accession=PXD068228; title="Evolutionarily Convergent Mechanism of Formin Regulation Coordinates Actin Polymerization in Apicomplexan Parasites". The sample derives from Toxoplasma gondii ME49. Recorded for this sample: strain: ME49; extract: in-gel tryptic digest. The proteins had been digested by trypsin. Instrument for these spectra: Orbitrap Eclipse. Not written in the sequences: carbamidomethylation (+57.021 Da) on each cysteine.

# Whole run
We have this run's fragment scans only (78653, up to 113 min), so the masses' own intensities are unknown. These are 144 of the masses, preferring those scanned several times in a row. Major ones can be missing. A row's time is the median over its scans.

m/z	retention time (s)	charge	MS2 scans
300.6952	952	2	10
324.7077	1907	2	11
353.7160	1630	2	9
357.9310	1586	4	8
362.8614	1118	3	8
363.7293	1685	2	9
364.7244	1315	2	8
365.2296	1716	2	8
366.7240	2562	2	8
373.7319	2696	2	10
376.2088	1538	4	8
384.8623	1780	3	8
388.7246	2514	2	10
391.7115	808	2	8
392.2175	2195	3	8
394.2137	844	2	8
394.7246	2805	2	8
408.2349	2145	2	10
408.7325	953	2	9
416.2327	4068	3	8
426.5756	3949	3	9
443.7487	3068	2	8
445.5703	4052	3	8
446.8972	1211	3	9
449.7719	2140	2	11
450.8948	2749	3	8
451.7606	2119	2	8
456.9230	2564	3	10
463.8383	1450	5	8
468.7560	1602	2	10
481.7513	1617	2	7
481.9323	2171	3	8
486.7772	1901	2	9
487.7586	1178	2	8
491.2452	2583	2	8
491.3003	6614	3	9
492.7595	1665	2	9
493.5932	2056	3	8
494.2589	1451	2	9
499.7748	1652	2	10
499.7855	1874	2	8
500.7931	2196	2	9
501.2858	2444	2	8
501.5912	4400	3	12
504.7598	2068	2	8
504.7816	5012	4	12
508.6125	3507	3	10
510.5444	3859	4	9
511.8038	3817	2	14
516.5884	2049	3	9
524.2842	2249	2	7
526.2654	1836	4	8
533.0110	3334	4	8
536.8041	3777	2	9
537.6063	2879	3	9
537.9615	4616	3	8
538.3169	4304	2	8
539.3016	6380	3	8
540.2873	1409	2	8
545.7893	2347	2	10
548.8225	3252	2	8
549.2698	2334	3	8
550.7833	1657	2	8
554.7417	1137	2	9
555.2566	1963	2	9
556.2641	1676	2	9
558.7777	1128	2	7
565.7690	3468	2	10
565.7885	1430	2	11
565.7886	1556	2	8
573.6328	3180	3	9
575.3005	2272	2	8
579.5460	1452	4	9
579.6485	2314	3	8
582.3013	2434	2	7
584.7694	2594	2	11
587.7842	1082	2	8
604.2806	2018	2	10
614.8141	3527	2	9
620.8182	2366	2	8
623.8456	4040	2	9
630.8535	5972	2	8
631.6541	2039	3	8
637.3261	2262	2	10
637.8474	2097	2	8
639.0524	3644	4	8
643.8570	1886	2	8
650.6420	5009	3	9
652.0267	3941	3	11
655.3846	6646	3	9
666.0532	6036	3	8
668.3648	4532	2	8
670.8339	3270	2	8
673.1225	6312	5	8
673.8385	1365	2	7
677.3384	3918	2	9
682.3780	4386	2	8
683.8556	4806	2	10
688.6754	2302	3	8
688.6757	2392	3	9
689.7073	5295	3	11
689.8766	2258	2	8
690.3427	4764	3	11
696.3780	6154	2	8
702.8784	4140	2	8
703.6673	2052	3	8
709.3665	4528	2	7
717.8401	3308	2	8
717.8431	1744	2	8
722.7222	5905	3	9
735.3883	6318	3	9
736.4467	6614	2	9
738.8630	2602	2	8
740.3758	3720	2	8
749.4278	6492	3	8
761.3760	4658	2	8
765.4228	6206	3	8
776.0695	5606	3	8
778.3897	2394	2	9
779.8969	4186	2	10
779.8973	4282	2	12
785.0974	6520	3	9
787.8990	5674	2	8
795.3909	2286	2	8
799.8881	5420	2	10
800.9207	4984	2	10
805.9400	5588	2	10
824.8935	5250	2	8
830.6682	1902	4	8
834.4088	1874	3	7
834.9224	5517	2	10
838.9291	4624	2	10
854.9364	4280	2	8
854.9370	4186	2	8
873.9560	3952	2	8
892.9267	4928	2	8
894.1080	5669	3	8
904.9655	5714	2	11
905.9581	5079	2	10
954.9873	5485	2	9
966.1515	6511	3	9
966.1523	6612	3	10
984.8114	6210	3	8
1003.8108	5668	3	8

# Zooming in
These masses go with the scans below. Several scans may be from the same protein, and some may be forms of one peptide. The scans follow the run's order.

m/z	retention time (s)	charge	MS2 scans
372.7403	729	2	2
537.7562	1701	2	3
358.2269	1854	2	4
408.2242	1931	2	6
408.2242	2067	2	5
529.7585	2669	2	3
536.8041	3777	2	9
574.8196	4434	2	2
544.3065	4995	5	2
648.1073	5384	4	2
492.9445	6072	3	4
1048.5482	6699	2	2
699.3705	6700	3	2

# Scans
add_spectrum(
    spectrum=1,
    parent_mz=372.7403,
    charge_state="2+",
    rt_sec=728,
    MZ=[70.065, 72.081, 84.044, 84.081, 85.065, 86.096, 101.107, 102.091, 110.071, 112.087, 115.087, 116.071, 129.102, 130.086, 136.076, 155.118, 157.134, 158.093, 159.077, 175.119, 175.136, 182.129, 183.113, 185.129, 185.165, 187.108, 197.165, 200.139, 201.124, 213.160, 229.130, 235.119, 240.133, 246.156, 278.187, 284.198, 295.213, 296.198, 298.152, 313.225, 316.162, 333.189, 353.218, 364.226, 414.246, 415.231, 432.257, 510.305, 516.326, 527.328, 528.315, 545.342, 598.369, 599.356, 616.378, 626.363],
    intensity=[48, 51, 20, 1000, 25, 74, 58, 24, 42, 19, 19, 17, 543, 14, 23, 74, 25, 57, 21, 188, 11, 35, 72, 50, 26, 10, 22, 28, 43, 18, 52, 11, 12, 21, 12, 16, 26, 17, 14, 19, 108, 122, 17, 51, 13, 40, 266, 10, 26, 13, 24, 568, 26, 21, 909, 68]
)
Peptide call: KALVSAR
Chance of being right: 0.99
Protein: Uncharacterized protein (TGME49_309600, A0A125YR84)
Interpreted peaks: 175.119 y(1); 246.156 y(2); 333.189 y(3); 432.257 y(4); 545.342 y(5); 616.378 y(6); 200.139 b(2); 313.225 b(3); 158.093 y(1)-NH3; 229.130 y(2)-NH3; 316.162 y(3)-NH3; 414.246 y(4)-H2O; 415.231 y(4)-NH3; 527.328 y(5)-H2O; 528.315 y(5)-NH3; 598.369 y(6)-H2O; 599.356 y(6)-NH3; 182.129 b(2)-H2O; 183.113 b(2)-NH3; 295.213 b(3)-H2O; 296.198 b(3)-NH3; 101.107 a(1); 364.226 parent-NH3++; 157.134 int(AL-CO); 159.077 int(SA); 185.129 int(AL); 185.165 int(LV-CO); 187.108 int(VS); 213.160 int(LV); 284.198 int(ALV); 72.081 imm V; 84.081 imm K-NH3; 86.096 imm L/I; 112.087 imm R-NH3

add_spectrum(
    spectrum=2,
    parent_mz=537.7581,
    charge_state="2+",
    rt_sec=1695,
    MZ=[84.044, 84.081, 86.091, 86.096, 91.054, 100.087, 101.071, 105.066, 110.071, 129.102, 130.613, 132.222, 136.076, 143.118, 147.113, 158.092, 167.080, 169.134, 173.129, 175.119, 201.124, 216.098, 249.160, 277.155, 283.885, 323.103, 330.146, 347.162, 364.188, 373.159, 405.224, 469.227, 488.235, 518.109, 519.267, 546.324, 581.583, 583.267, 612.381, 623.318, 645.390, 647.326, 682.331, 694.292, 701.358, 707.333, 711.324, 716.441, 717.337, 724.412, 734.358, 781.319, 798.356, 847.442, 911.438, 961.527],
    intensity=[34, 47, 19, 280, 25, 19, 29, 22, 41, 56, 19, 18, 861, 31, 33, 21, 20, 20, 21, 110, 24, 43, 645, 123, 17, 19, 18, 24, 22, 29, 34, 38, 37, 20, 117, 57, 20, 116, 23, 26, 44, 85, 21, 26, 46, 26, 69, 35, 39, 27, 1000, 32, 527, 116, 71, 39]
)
Peptide call: YLSQNFM(ox)R
Chance of being right: 0.99
Protein: Uncharacterized protein (TGME49_309600, A0A125YR84)
Interpreted peaks: 175.119 y(1); 469.227 y(3); 583.267 y(4); 711.324 y(5); 798.356 y(6); 911.438 y(7); 277.155 b(2); 364.188 b(3); 158.092 y(1)-NH3; 405.224 y(3)-CH4SO; 519.267 y(4)-CH4SO; 647.326 y(5)-CH4SO; 694.292 y(5)-NH3; 734.358 y(6)-CH4SO; 847.442 y(7)-CH4SO; 249.160 a(2); 173.129 int(LS-CO); 201.124 int(LS); 216.098 int(SQ); 84.044 imm Q-NH3; 86.096 imm L/I; 101.071 imm Q; 136.076 imm Y

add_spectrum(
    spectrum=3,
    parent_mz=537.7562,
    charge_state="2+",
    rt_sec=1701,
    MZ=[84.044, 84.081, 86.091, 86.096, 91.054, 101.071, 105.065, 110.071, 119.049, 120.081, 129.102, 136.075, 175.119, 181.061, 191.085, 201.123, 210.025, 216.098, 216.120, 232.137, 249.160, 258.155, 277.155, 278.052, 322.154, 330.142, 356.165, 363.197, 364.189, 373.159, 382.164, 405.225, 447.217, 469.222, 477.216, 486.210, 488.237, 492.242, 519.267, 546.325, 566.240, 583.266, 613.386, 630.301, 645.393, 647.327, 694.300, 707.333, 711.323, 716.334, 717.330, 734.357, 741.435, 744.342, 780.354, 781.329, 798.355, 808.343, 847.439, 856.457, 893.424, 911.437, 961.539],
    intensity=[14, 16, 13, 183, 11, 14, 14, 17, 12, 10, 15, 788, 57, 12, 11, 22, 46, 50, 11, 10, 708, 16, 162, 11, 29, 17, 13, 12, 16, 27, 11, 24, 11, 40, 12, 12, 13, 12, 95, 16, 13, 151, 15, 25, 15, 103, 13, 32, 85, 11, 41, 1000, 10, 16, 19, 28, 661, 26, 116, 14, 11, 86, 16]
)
Same precursor as scan 2 and at about the same time. The peaks in common include scan 2's b(2), b(3), y(1), y(3), y(4), y(5), y(6) and y(7).
Peptide call: YLSQNFM(ox)R
Chance of being right: 0.99
Protein: Uncharacterized protein (TGME49_309600, A0A125YR84)
Interpreted peaks: 175.119 y(1); 322.154 y(2); 469.222 y(3); 583.266 y(4); 711.323 y(5); 356.165 y(5)++; 798.355 y(6); 911.437 y(7); 277.155 b(2); 364.189 b(3); 492.242 b(4); 258.155 y(2)-CH4SO; 405.225 y(3)-CH4SO; 519.267 y(4)-CH4SO; 566.240 y(4)-NH3; 647.327 y(5)-CH4SO; 694.300 y(5)-NH3; 734.357 y(6)-CH4SO; 781.329 y(6)-NH3; 847.439 y(7)-CH4SO; 893.424 y(7)-H2O; 447.217 y(7)-H2O++; 249.160 a(2); 201.123 int(LS); 216.098 int(SQ); 330.142 int(SQN); 84.044 imm Q-NH3; 86.096 imm L/I; 101.071 imm Q; 120.081 imm F; 136.075 imm Y

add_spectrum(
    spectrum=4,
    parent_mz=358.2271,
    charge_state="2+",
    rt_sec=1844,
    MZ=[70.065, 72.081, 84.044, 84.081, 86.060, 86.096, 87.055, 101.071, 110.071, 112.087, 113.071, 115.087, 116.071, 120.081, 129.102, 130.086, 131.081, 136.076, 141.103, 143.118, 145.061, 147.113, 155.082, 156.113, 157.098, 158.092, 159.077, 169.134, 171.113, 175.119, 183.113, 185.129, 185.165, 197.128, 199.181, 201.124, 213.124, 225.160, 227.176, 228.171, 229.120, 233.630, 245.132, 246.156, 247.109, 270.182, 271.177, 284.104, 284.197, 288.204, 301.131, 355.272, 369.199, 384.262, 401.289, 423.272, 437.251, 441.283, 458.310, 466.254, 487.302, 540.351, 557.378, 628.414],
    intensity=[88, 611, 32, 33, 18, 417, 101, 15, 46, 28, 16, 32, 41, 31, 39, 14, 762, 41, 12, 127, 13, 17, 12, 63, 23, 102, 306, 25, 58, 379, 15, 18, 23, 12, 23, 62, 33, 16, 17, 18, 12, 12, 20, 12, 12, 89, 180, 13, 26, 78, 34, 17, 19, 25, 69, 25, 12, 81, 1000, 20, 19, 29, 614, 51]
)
Peptide call: SAVGLLR
Chance of being right: 0.99
Protein: Uncharacterized protein (TGME49_309600, A0A125YR84)
Interpreted peaks: 175.119 y(1); 288.204 y(2); 401.289 y(3); 458.310 y(4); 557.378 y(5); 628.414 y(6); 159.077 b(2); 158.092 y(1)-NH3; 271.177 y(2)-NH3; 384.262 y(3)-NH3; 441.283 y(4)-NH3; 540.351 y(5)-NH3; 131.081 a(2); 129.102 int(VG-CO); 143.118 int(AV-CO); 157.098 int(VG); 171.113 int(AV); 199.181 int(LL-CO); 227.176 int(LL); 270.182 int(VGL); 284.197 int(GLL); 72.081 imm V; 86.096 imm L/I; 112.087 imm R-NH3

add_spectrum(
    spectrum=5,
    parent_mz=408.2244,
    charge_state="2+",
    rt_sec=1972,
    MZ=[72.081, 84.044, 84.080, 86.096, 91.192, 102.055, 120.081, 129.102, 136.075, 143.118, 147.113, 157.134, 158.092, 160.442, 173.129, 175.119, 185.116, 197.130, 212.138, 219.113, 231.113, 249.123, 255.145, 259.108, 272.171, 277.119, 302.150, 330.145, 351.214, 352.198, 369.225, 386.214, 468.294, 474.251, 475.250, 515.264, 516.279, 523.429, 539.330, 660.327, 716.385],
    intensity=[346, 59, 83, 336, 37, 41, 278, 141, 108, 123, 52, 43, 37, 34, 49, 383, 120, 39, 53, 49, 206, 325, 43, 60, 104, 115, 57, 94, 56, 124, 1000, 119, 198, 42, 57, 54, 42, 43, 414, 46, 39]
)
Peptide call: EFAVPPR
Chance of being right: 0.99
Protein: Uncharacterized protein (TGME49_309600, A0A125YR84)
Interpreted peaks: 175.119 y(1); 272.171 y(2); 369.225 y(3); 468.294 y(4); 539.330 y(5); 277.119 b(2); 158.092 y(1)-NH3; 255.145 y(2)-NH3; 351.214 y(3)-H2O; 352.198 y(3)-NH3; 259.108 b(2)-H2O; 330.145 b(3)-H2O; 102.055 a(1); 249.123 a(2); 197.130 int(VP); 219.113 int(FA); 72.081 imm V; 84.044 imm E-H2O; 120.081 imm F

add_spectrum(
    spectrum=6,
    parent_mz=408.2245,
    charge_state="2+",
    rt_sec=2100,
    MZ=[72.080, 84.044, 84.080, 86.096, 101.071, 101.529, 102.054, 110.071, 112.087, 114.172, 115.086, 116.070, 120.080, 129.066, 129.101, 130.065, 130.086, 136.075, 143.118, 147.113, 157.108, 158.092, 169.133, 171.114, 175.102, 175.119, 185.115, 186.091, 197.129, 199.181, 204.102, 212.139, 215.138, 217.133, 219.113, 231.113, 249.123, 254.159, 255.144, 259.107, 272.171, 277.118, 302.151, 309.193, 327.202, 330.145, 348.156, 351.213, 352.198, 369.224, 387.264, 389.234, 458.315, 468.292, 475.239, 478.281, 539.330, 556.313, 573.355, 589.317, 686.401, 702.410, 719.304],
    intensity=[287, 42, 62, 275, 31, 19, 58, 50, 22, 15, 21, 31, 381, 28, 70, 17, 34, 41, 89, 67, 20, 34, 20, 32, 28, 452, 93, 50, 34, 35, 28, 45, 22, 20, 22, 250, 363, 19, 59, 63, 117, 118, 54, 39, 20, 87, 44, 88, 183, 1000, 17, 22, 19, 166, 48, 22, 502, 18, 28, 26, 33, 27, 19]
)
The same precursor as scan 5, but 2 min later. Recurring here: scan 5's b(2), y(1), y(2), y(3), y(4) and y(5).
Peptide call: EFAVPPR
Chance of being right: 0.99
Protein: Uncharacterized protein (TGME49_309600, A0A125YR84)
Interpreted peaks: 175.119 y(1); 272.171 y(2); 369.224 y(3); 468.292 y(4); 539.330 y(5); 686.401 y(6); 277.118 b(2); 348.156 b(3); 157.108 y(1)-H2O; 158.092 y(1)-NH3; 254.159 y(2)-H2O; 255.144 y(2)-NH3; 351.213 y(3)-H2O; 352.198 y(3)-NH3; 259.107 b(2)-H2O; 330.145 b(3)-H2O; 102.054 a(1); 249.123 a(2); 143.118 int(AV-CO); 169.133 int(VP-CO); 171.114 int(AV); 197.129 int(VP); 219.113 int(FA); 72.080 imm V; 84.044 imm E-H2O; 112.087 imm R-NH3; 120.080 imm F

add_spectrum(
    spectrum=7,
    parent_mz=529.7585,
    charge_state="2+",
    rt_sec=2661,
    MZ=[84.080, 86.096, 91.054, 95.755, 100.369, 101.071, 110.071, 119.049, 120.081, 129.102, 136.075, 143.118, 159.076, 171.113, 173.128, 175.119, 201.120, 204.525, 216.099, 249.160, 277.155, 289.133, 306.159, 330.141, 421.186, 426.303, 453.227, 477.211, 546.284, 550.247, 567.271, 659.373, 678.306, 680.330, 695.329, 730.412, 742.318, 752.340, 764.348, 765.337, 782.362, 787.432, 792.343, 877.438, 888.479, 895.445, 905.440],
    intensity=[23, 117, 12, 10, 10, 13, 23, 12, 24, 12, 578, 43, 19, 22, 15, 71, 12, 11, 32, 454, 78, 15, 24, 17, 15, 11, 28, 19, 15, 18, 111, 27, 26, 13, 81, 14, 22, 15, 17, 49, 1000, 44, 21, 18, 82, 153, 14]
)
Compared with scan 3, the neutral mass is about 16.00 Da lighter. Shared peaks include scan 3's b(2) and y(1). Moved by the same mass: that scan's y(2) to 306.159, y(3) to 453.227, y(4) to 567.271, y(5) to 695.329, y(6) to 782.362.
Peptide call: YLSQNFMR
Chance of being right: 0.99
Protein: Uncharacterized protein (TGME49_309600, A0A125YR84)
Interpreted peaks: 175.119 y(1); 306.159 y(2); 453.227 y(3); 567.271 y(4); 695.329 y(5); 782.362 y(6); 895.445 y(7); 277.155 b(2); 289.133 y(2)-NH3; 550.247 y(4)-NH3; 678.306 y(5)-NH3; 764.348 y(6)-H2O; 765.337 y(6)-NH3; 877.438 y(7)-H2O; 249.160 a(2); 216.099 int(SQ); 330.141 int(SQN); 477.211 int(SQNF); 86.096 imm L/I; 101.071 imm Q; 120.081 imm F; 136.075 imm Y

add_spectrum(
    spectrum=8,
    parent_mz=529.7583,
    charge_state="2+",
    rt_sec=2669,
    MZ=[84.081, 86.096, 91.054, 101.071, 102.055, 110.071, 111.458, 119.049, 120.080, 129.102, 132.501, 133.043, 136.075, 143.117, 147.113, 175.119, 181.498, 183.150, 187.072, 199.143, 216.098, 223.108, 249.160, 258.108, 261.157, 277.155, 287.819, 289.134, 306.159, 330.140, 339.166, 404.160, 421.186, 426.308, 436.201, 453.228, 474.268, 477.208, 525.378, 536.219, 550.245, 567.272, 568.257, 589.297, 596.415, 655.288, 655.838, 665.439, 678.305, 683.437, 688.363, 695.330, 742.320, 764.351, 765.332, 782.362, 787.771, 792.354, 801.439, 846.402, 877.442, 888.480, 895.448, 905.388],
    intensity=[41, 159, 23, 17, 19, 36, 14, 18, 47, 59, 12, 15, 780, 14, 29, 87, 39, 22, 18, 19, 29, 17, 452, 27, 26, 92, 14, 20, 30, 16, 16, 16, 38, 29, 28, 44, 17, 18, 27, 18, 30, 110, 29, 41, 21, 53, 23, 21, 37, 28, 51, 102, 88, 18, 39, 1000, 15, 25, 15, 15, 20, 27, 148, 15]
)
The same precursor as scan 7 and at about the same time. Shared peaks include that scan's b(2), y(1), y(2), y(3), y(4), y(5), y(6) and y(7).
Peptide call: YLSQNFMR
Chance of being right: 0.99
Protein: Uncharacterized protein (TGME49_309600, A0A125YR84)
Interpreted peaks: 175.119 y(1); 306.159 y(2); 453.228 y(3); 567.272 y(4); 695.330 y(5); 782.362 y(6); 895.448 y(7); 277.155 b(2); 289.134 y(2)-NH3; 436.201 y(3)-NH3; 550.245 y(4)-NH3; 678.305 y(5)-NH3; 764.351 y(6)-H2O; 765.332 y(6)-NH3; 877.442 y(7)-H2O; 249.160 a(2); 216.098 int(SQ); 330.140 int(SQN); 477.208 int(SQNF); 86.096 imm L/I; 101.071 imm Q; 120.080 imm F; 136.075 imm Y
Likely interfering peptide: KVVVVASYSSFCNK, 3+, precursor 529.95. Ions: 147.113 y(1); 261.157 y(2); 421.186 y(3); 426.308 b(4); 525.378 b(5); 568.257 y(4); 596.415 b(6); 655.288 y(5); 742.320 y(6); 905.388 y(7)

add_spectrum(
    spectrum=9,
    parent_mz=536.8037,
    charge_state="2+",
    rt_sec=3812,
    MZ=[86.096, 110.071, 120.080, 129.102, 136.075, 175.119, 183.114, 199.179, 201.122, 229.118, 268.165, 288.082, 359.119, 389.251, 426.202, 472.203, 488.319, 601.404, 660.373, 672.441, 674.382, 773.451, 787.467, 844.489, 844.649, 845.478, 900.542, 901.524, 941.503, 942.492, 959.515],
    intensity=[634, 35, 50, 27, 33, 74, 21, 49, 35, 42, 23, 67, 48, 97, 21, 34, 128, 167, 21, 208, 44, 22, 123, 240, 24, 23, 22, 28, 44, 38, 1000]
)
Peptide call: IDGDALVTLR
Chance of being right: 0.99
Protein: Uncharacterized protein (TGME49_309600, A0A125YR84)
Interpreted peaks: 175.119 y(1); 389.251 y(3); 488.319 y(4); 601.404 y(5); 672.441 y(6); 787.467 y(7); 844.489 y(8); 959.515 y(9); 229.118 b(2); 472.203 b(5); 941.503 y(9)-H2O; 942.492 y(9)-NH3; 201.122 a(2); 288.082 int(DGD); 359.119 int(DGDA); 86.096 imm L/I

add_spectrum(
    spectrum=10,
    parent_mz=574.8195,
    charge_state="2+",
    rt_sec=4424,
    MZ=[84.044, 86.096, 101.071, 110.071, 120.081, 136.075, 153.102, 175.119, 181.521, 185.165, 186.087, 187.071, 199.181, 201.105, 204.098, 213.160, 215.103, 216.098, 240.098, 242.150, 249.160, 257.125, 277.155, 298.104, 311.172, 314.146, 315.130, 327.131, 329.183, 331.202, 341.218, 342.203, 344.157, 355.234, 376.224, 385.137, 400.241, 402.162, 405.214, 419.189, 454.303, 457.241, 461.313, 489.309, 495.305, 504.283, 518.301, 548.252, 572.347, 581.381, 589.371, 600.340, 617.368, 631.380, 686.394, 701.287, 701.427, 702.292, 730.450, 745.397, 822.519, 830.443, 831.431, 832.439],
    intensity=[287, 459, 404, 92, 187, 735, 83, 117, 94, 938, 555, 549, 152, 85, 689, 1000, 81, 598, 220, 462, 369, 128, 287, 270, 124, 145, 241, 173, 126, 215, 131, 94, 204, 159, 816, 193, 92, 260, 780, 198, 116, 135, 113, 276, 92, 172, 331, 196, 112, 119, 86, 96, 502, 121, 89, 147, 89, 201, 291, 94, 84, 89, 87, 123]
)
Peptide call: VLYIQISQQG
Chance of being right: 0.99
Protein: Uncharacterized protein (TGME49_309600, A0A125YR84)
Interpreted peaks: 204.098 y(2); 419.189 y(4); 213.160 b(2); 376.224 b(3); 489.309 b(4); 617.368 b(5); 730.450 b(6); 186.087 y(2)-H2O; 187.071 y(2)-NH3; 314.146 y(3)-H2O; 315.130 y(3)-NH3; 402.162 y(4)-NH3; 600.340 b(5)-NH3; 185.165 a(2); 461.313 a(4); 589.371 a(5); 216.098 int(SQ); 242.150 int(IQ); 249.160 int(LY-CO); 257.125 int(QQ); 277.155 int(LY); 311.172 int(QIS-H2O); 329.183 int(QIS); 344.157 int(SQQ); 355.234 int(IQI); 405.214 int(YIQ); 457.241 int(QISQ); 518.301 int(LYIQ); 84.044 imm Q-NH3; 86.096 imm L/I; 101.071 imm Q; 136.075 imm Y

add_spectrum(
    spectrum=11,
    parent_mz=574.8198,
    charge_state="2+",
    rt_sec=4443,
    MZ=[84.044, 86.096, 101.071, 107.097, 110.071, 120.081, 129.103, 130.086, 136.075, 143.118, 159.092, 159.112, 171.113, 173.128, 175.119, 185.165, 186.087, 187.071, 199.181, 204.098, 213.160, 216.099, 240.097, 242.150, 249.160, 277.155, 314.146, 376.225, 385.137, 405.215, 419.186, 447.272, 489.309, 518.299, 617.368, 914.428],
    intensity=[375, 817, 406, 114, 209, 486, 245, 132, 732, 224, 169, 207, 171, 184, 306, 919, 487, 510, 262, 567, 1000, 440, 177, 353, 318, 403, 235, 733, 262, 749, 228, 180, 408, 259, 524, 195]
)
Same precursor as scan 10 and at about the same time. Recurring here: that scan's b(2), b(3), b(4), b(5), y(2) and y(4).
Peptide call: VLYIQISQQG
Chance of being right: 0.99
Protein: Uncharacterized protein (TGME49_309600, A0A125YR84)
Interpreted peaks: 204.098 y(2); 419.186 y(4); 213.160 b(2); 376.225 b(3); 489.309 b(4); 617.368 b(5); 186.087 y(2)-H2O; 187.071 y(2)-NH3; 314.146 y(3)-H2O; 185.165 a(2); 216.099 int(SQ); 242.150 int(IQ); 249.160 int(LY-CO); 277.155 int(LY); 405.215 int(YIQ); 518.299 int(LYIQ); 84.044 imm Q-NH3; 86.096 imm L/I; 101.071 imm Q; 136.075 imm Y

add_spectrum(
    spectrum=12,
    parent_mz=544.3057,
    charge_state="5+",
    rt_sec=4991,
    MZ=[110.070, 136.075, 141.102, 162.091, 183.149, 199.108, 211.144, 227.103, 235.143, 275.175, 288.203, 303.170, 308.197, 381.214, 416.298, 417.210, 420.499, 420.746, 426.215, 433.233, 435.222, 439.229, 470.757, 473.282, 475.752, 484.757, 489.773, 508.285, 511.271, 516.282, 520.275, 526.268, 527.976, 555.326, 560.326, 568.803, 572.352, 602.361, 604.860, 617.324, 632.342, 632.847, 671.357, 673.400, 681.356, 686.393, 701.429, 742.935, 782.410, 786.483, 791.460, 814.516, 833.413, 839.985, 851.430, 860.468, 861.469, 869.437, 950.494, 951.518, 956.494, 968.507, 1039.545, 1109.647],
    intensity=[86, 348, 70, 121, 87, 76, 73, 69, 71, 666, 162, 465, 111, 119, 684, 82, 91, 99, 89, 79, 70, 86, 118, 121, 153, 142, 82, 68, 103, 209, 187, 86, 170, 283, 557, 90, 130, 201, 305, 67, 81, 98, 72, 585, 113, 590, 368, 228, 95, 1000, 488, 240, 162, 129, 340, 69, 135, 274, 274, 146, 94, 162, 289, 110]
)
Peptide call: TSIHLETSVAPPLYVGTHLVADIRK
Chance of being right: 0.99
Protein: Uncharacterized protein (TGME49_309600, A0A125YR84)
Interpreted peaks: 416.298 y(3); 602.361 y(5); 701.429 y(6); 814.516 y(7); 1109.647 y(10); 555.326 y(10)++; 604.860 y(11)++; 686.393 y(12)++; 742.935 y(13)++; 791.460 y(14)++; 527.976 y(14)+++; 839.985 y(15)++; 560.326 y(15)+++; 439.229 b(4); 681.356 b(6); 782.410 b(7); 869.437 b(8); 435.222 b(8)++; 968.507 b(9); 484.757 b(9)++; 1039.545 b(10); 520.275 b(10)++; 568.803 b(11)++; 617.324 b(12)++; 851.430 b(8)-H2O; 426.215 b(8)-H2O++; 950.494 b(9)-H2O; 475.752 b(9)-H2O++; 511.271 b(10)-H2O++; 183.149 int(PL-CO); 211.144 int(PL); 308.197 int(PPL); 110.070 imm H; 136.075 imm Y

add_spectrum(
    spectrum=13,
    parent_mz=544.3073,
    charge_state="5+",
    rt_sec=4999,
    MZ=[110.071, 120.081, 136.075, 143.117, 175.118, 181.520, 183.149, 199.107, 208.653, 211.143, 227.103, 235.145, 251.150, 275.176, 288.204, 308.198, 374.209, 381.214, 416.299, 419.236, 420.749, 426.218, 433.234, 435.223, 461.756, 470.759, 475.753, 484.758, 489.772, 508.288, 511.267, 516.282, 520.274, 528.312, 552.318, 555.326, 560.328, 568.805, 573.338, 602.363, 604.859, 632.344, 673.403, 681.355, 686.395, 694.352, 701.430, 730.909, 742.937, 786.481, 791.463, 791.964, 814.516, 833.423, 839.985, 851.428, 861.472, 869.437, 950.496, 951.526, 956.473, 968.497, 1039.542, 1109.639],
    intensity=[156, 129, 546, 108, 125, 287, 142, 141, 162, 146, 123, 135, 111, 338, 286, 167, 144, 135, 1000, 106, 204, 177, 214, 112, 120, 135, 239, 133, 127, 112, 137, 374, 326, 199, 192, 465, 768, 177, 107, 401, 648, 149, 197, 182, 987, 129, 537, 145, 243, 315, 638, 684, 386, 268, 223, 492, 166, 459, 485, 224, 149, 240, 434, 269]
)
The same precursor as scan 12 and at about the same time. Recurring here: that scan's y(10), y(10)++, y(11)++, y(12)++, y(13)++, y(14)++, y(15)++ and y(15)+++.
Peptide call: TSIHLETSVAPPLYVGTHLVADIRK
Chance of being right: 0.99
Protein: Uncharacterized protein (TGME49_309600, A0A125YR84)
Interpreted peaks: 416.299 y(3); 208.653 y(3)++; 602.363 y(5); 701.430 y(6); 814.516 y(7); 1109.639 y(10); 555.326 y(10)++; 604.859 y(11)++; 686.395 y(12)++; 742.937 y(13)++; 791.463 y(14)++; 839.985 y(15)++; 560.328 y(15)+++; 552.318 b(5); 681.355 b(6); 869.437 b(8); 435.223 b(8)++; 968.497 b(9); 484.758 b(9)++; 1039.542 b(10); 520.274 b(10)++; 568.805 b(11)++; 851.428 b(8)-H2O; 426.218 b(8)-H2O++; 950.496 b(9)-H2O; 475.753 b(9)-H2O++; 511.267 b(10)-H2O++; 183.149 int(PL-CO); 211.143 int(PL); 251.150 int(IH); 308.198 int(PPL); 374.209 int(PLY); 110.071 imm H; 136.075 imm Y; 791.964 y(14)++ isotope

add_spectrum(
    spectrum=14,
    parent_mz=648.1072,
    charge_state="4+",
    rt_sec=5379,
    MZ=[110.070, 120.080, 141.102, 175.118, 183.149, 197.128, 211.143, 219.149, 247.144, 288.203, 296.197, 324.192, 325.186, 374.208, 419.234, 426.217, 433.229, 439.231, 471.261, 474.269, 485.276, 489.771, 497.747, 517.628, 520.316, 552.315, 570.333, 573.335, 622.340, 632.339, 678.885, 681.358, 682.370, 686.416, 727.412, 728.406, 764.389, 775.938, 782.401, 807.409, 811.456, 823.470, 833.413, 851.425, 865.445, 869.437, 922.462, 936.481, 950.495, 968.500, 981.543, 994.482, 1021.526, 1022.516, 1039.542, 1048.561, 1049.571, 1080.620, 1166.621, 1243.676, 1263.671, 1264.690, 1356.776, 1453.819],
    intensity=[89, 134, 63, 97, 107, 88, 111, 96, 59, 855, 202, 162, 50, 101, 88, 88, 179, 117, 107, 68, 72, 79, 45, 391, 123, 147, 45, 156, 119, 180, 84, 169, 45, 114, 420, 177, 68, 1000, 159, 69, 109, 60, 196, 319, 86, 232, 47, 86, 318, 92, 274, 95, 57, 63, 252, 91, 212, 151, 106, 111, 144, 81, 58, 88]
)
Compared with scan 12, the neutral mass is about 128.09 Da lighter. The peaks in common include that scan's b(4), b(6), b(7), b(8), b(9) and b(10). Shifted by that mass: scan 12's y(3) to 288.203 (y(2) here), y(5) to 474.269 (y(4) here), y(6) to 573.335 (y(5) here), y(7) to 686.416 (y(6) here), y(10) to 981.543 (y(9) here).
Peptide call: TSIHLETSVAPPLYVGTHLVADIR
Chance of being right: 0.99
Protein: Uncharacterized protein (TGME49_309600, A0A125YR84)
Interpreted peaks: 175.118 y(1); 288.203 y(2); 474.269 y(4); 573.335 y(5); 686.416 y(6); 823.470 y(7); 981.543 y(9); 1080.620 y(10); 1243.676 y(11); 622.340 y(11)++; 1356.776 y(12); 678.885 y(12)++; 1453.819 y(13); 727.412 y(13)++; 485.276 y(13)+++; 775.938 y(14)++; 517.628 y(14)+++; 811.456 y(15)++; 439.231 b(4); 552.315 b(5); 681.358 b(6); 782.401 b(7); 869.437 b(8); 968.500 b(9); 1039.542 b(10); 764.389 b(7)-H2O; 851.425 b(8)-H2O; 426.217 b(8)-H2O++; 950.495 b(9)-H2O; 1021.526 b(10)-H2O; 1049.571 b(20)-H2O++; 183.149 int(PL-CO); 211.143 int(PL); 374.208 int(PLY); 471.261 int(PPLY); 110.070 imm H

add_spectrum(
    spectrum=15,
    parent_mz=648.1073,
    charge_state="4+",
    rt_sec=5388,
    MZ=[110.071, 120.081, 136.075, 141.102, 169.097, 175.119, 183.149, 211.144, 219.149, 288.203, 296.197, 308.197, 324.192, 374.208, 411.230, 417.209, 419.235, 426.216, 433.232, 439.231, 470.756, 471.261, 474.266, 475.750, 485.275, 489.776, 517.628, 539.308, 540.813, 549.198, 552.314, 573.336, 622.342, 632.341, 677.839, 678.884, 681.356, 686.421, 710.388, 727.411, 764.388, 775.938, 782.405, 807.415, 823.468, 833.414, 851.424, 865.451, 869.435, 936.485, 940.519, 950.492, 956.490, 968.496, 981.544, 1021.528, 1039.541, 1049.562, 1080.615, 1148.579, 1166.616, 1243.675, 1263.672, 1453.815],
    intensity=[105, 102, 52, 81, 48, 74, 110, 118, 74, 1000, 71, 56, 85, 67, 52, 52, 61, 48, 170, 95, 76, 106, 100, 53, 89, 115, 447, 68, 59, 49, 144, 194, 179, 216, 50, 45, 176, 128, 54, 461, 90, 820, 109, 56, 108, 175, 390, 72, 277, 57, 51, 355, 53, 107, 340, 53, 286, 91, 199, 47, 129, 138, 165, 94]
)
The same precursor as scan 14 and at about the same time. Shared peaks include that scan's y(11), y(11)++, y(12)++, y(13), y(13)++, y(13)+++, y(14)++ and y(14)+++.
Peptide call: TSIHLETSVAPPLYVGTHLVADIR
Chance of being right: 0.99
Protein: Uncharacterized protein (TGME49_309600, A0A125YR84)
Interpreted peaks: 175.119 y(1); 288.203 y(2); 474.266 y(4); 573.336 y(5); 686.421 y(6); 981.544 y(9); 1080.615 y(10); 540.813 y(10)++; 1243.675 y(11); 622.342 y(11)++; 678.884 y(12)++; 1453.815 y(13); 727.411 y(13)++; 485.275 y(13)+++; 775.938 y(14)++; 517.628 y(14)+++; 439.231 b(4); 552.314 b(5); 681.356 b(6); 782.405 b(7); 869.435 b(8); 968.496 b(9); 1039.541 b(10); 764.388 b(7)-H2O; 851.424 b(8)-H2O; 426.216 b(8)-H2O++; 950.492 b(9)-H2O; 475.750 b(9)-H2O++; 1021.528 b(10)-H2O; 1049.562 b(20)-H2O++; 141.102 int(AP-CO); 169.097 int(AP); 183.149 int(PL-CO); 211.144 int(PL); 308.197 int(PPL); 374.208 int(PLY); 471.261 int(PPLY); 110.071 imm H; 136.075 imm Y

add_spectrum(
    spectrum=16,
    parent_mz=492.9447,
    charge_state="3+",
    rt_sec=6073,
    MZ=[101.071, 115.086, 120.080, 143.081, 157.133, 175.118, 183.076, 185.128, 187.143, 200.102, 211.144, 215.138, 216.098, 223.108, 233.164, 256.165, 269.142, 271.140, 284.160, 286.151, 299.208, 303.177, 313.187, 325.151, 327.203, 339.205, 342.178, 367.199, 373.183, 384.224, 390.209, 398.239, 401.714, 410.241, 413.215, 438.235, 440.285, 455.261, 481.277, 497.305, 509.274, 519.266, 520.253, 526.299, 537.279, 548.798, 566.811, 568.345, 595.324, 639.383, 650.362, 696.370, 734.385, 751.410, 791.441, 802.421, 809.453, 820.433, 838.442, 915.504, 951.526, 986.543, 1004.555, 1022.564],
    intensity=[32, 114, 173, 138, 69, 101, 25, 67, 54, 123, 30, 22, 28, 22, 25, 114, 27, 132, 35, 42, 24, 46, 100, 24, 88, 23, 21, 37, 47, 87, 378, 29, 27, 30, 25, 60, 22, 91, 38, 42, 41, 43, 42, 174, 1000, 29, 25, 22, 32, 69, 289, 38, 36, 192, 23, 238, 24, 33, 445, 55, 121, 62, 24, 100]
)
Peptide call: AALAQALSTLFSQR
Chance of being right: 0.99
Protein: Uncharacterized protein (TGME49_309600, A0A125YR84)
Interpreted peaks: 175.118 y(1); 303.177 y(2); 390.209 y(3); 537.279 y(4); 269.142 y(4)++; 650.362 y(5); 751.410 y(6); 838.442 y(7); 951.526 y(8); 1022.564 y(9); 143.081 b(2); 256.165 b(3); 327.203 b(4); 455.261 b(5); 526.299 b(6); 639.383 b(7); 286.151 y(2)-NH3; 373.183 y(3)-NH3; 519.266 y(4)-H2O; 520.253 y(4)-NH3; 734.385 y(6)-NH3; 367.199 y(6)-H2O++; 820.433 y(7)-H2O; 1004.555 y(9)-H2O; 566.811 y(10)-H2O++; 438.235 b(5)-NH3; 509.274 b(6)-NH3; 809.453 b(9)-H2O; 115.086 a(2); 299.208 a(4); 157.133 int(AL-CO); 185.128 int(AL); 187.143 int(TL-CO); 200.102 int(AQ); 215.138 int(TL); 216.098 int(SQ); 271.140 int(AQA); 313.187 int(LAQ); 384.224 int(ALAQ); 101.071 imm Q; 120.080 imm F

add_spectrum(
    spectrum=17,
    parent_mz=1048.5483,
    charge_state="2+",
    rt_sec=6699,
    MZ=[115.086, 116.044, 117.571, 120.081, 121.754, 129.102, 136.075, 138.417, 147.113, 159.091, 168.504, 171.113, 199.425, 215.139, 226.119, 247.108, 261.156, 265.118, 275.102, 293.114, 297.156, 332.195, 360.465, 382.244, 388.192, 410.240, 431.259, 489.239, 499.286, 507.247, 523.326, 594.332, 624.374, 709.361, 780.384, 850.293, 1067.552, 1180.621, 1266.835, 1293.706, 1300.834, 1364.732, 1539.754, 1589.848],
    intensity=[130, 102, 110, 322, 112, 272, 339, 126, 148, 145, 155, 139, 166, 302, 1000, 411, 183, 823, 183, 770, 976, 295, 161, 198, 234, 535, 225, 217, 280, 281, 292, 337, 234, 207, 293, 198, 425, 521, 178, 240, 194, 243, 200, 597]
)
Peptide call: EYLTPQAILTSVADYVANK
Chance of being right: 0.99
Protein: Uncharacterized protein (TGME49_309600, A0A125YR84)
Interpreted peaks: 147.113 y(1); 261.156 y(2); 332.195 y(3); 431.259 y(4); 594.332 y(5); 709.361 y(6); 780.384 y(7); 1067.552 y(10); 1180.621 y(11); 1293.706 y(12); 1364.732 y(13); 1589.848 y(15); 293.114 b(2); 507.247 b(4); 129.102 y(1)-H2O; 275.102 b(2)-H2O; 388.192 b(3)-H2O; 489.239 b(4)-H2O; 265.118 a(2); 171.113 int(VA); 215.139 int(LT); 226.119 int(PQ); 297.156 int(PQA); 410.240 int(PQAI); 523.326 int(PQAIL); 624.374 int(PQAILT); 136.075 imm Y

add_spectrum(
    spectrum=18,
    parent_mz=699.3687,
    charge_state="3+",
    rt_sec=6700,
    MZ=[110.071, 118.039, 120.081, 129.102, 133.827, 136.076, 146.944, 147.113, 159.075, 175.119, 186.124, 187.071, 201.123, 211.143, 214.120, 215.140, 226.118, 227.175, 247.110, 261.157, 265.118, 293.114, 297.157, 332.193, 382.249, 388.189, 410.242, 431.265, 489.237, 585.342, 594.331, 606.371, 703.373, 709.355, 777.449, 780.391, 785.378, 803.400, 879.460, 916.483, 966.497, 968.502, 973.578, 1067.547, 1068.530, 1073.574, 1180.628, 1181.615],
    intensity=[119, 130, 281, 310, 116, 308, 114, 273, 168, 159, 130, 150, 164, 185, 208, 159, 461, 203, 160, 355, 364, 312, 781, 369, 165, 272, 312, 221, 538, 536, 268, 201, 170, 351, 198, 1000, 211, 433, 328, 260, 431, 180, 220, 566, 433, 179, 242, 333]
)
The same neutral mass as scan 17, at another charge and at about the same time. Recurring here: that scan's y(2), y(3), y(4), y(5), y(6), y(7), y(10) and y(11).
Peptide call: EYLTPQAILTSVADYVANK
Chance of being right: 0.99
Protein: Uncharacterized protein (TGME49_309600, A0A125YR84)
Interpreted peaks: 147.113 y(1); 261.157 y(2); 332.193 y(3); 431.265 y(4); 594.331 y(5); 709.355 y(6); 780.391 y(7); 879.460 y(8); 966.497 y(9); 1067.547 y(10); 1180.628 y(11); 293.114 b(2); 803.400 b(7); 916.483 b(8); 129.102 y(1)-H2O; 388.189 b(3)-H2O; 489.237 b(4)-H2O; 785.378 b(7)-H2O; 265.118 a(2); 187.071 int(AD); 215.140 int(LT); 226.118 int(PQ); 227.175 int(IL); 297.157 int(PQA); 410.242 int(PQAI); 136.076 imm Y

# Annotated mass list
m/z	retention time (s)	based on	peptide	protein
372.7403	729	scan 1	KALVSAR	Uncharacterized protein (A0A125YR84)
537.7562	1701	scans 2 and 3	YLSQNFM(ox)R	Uncharacterized protein (A0A125YR84)
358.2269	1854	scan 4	SAVGLLR	Uncharacterized protein (A0A125YR84)
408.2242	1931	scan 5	EFAVPPR	Uncharacterized protein (A0A125YR84)
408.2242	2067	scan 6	EFAVPPR	Uncharacterized protein (A0A125YR84)
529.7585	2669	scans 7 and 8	YLSQNFMR	Uncharacterized protein (A0A125YR84)
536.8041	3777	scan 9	IDGDALVTLR	Uncharacterized protein (A0A125YR84)
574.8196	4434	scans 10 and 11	VLYIQISQQG	Uncharacterized protein (A0A125YR84)
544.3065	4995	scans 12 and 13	TSIHLETSVAPPLYVGTHLVADIRK	Uncharacterized protein (A0A125YR84)
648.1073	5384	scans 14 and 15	TSIHLETSVAPPLYVGTHLVADIR	Uncharacterized protein (A0A125YR84)
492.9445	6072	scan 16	AALAQALSTLFSQR	Uncharacterized protein (A0A125YR84)
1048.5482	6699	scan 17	EYLTPQAILTSVADYVANK	Uncharacterized protein (A0A125YR84)
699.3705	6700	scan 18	EYLTPQAILTSVADYVANK	Uncharacterized protein (A0A125YR84)

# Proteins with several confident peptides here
- Scans 1, 2, 3, 4, 5, 6, 7, 8, 9, 10, 11, 12, 13, 14, 15, 16, 17 and 18: 10 peptides of Uncharacterized protein (TGME49_309600, A0A125YR84). These scans cover residues 769-775, 824-830, 842-872, 891-942 and 951-960 of its 960 residues.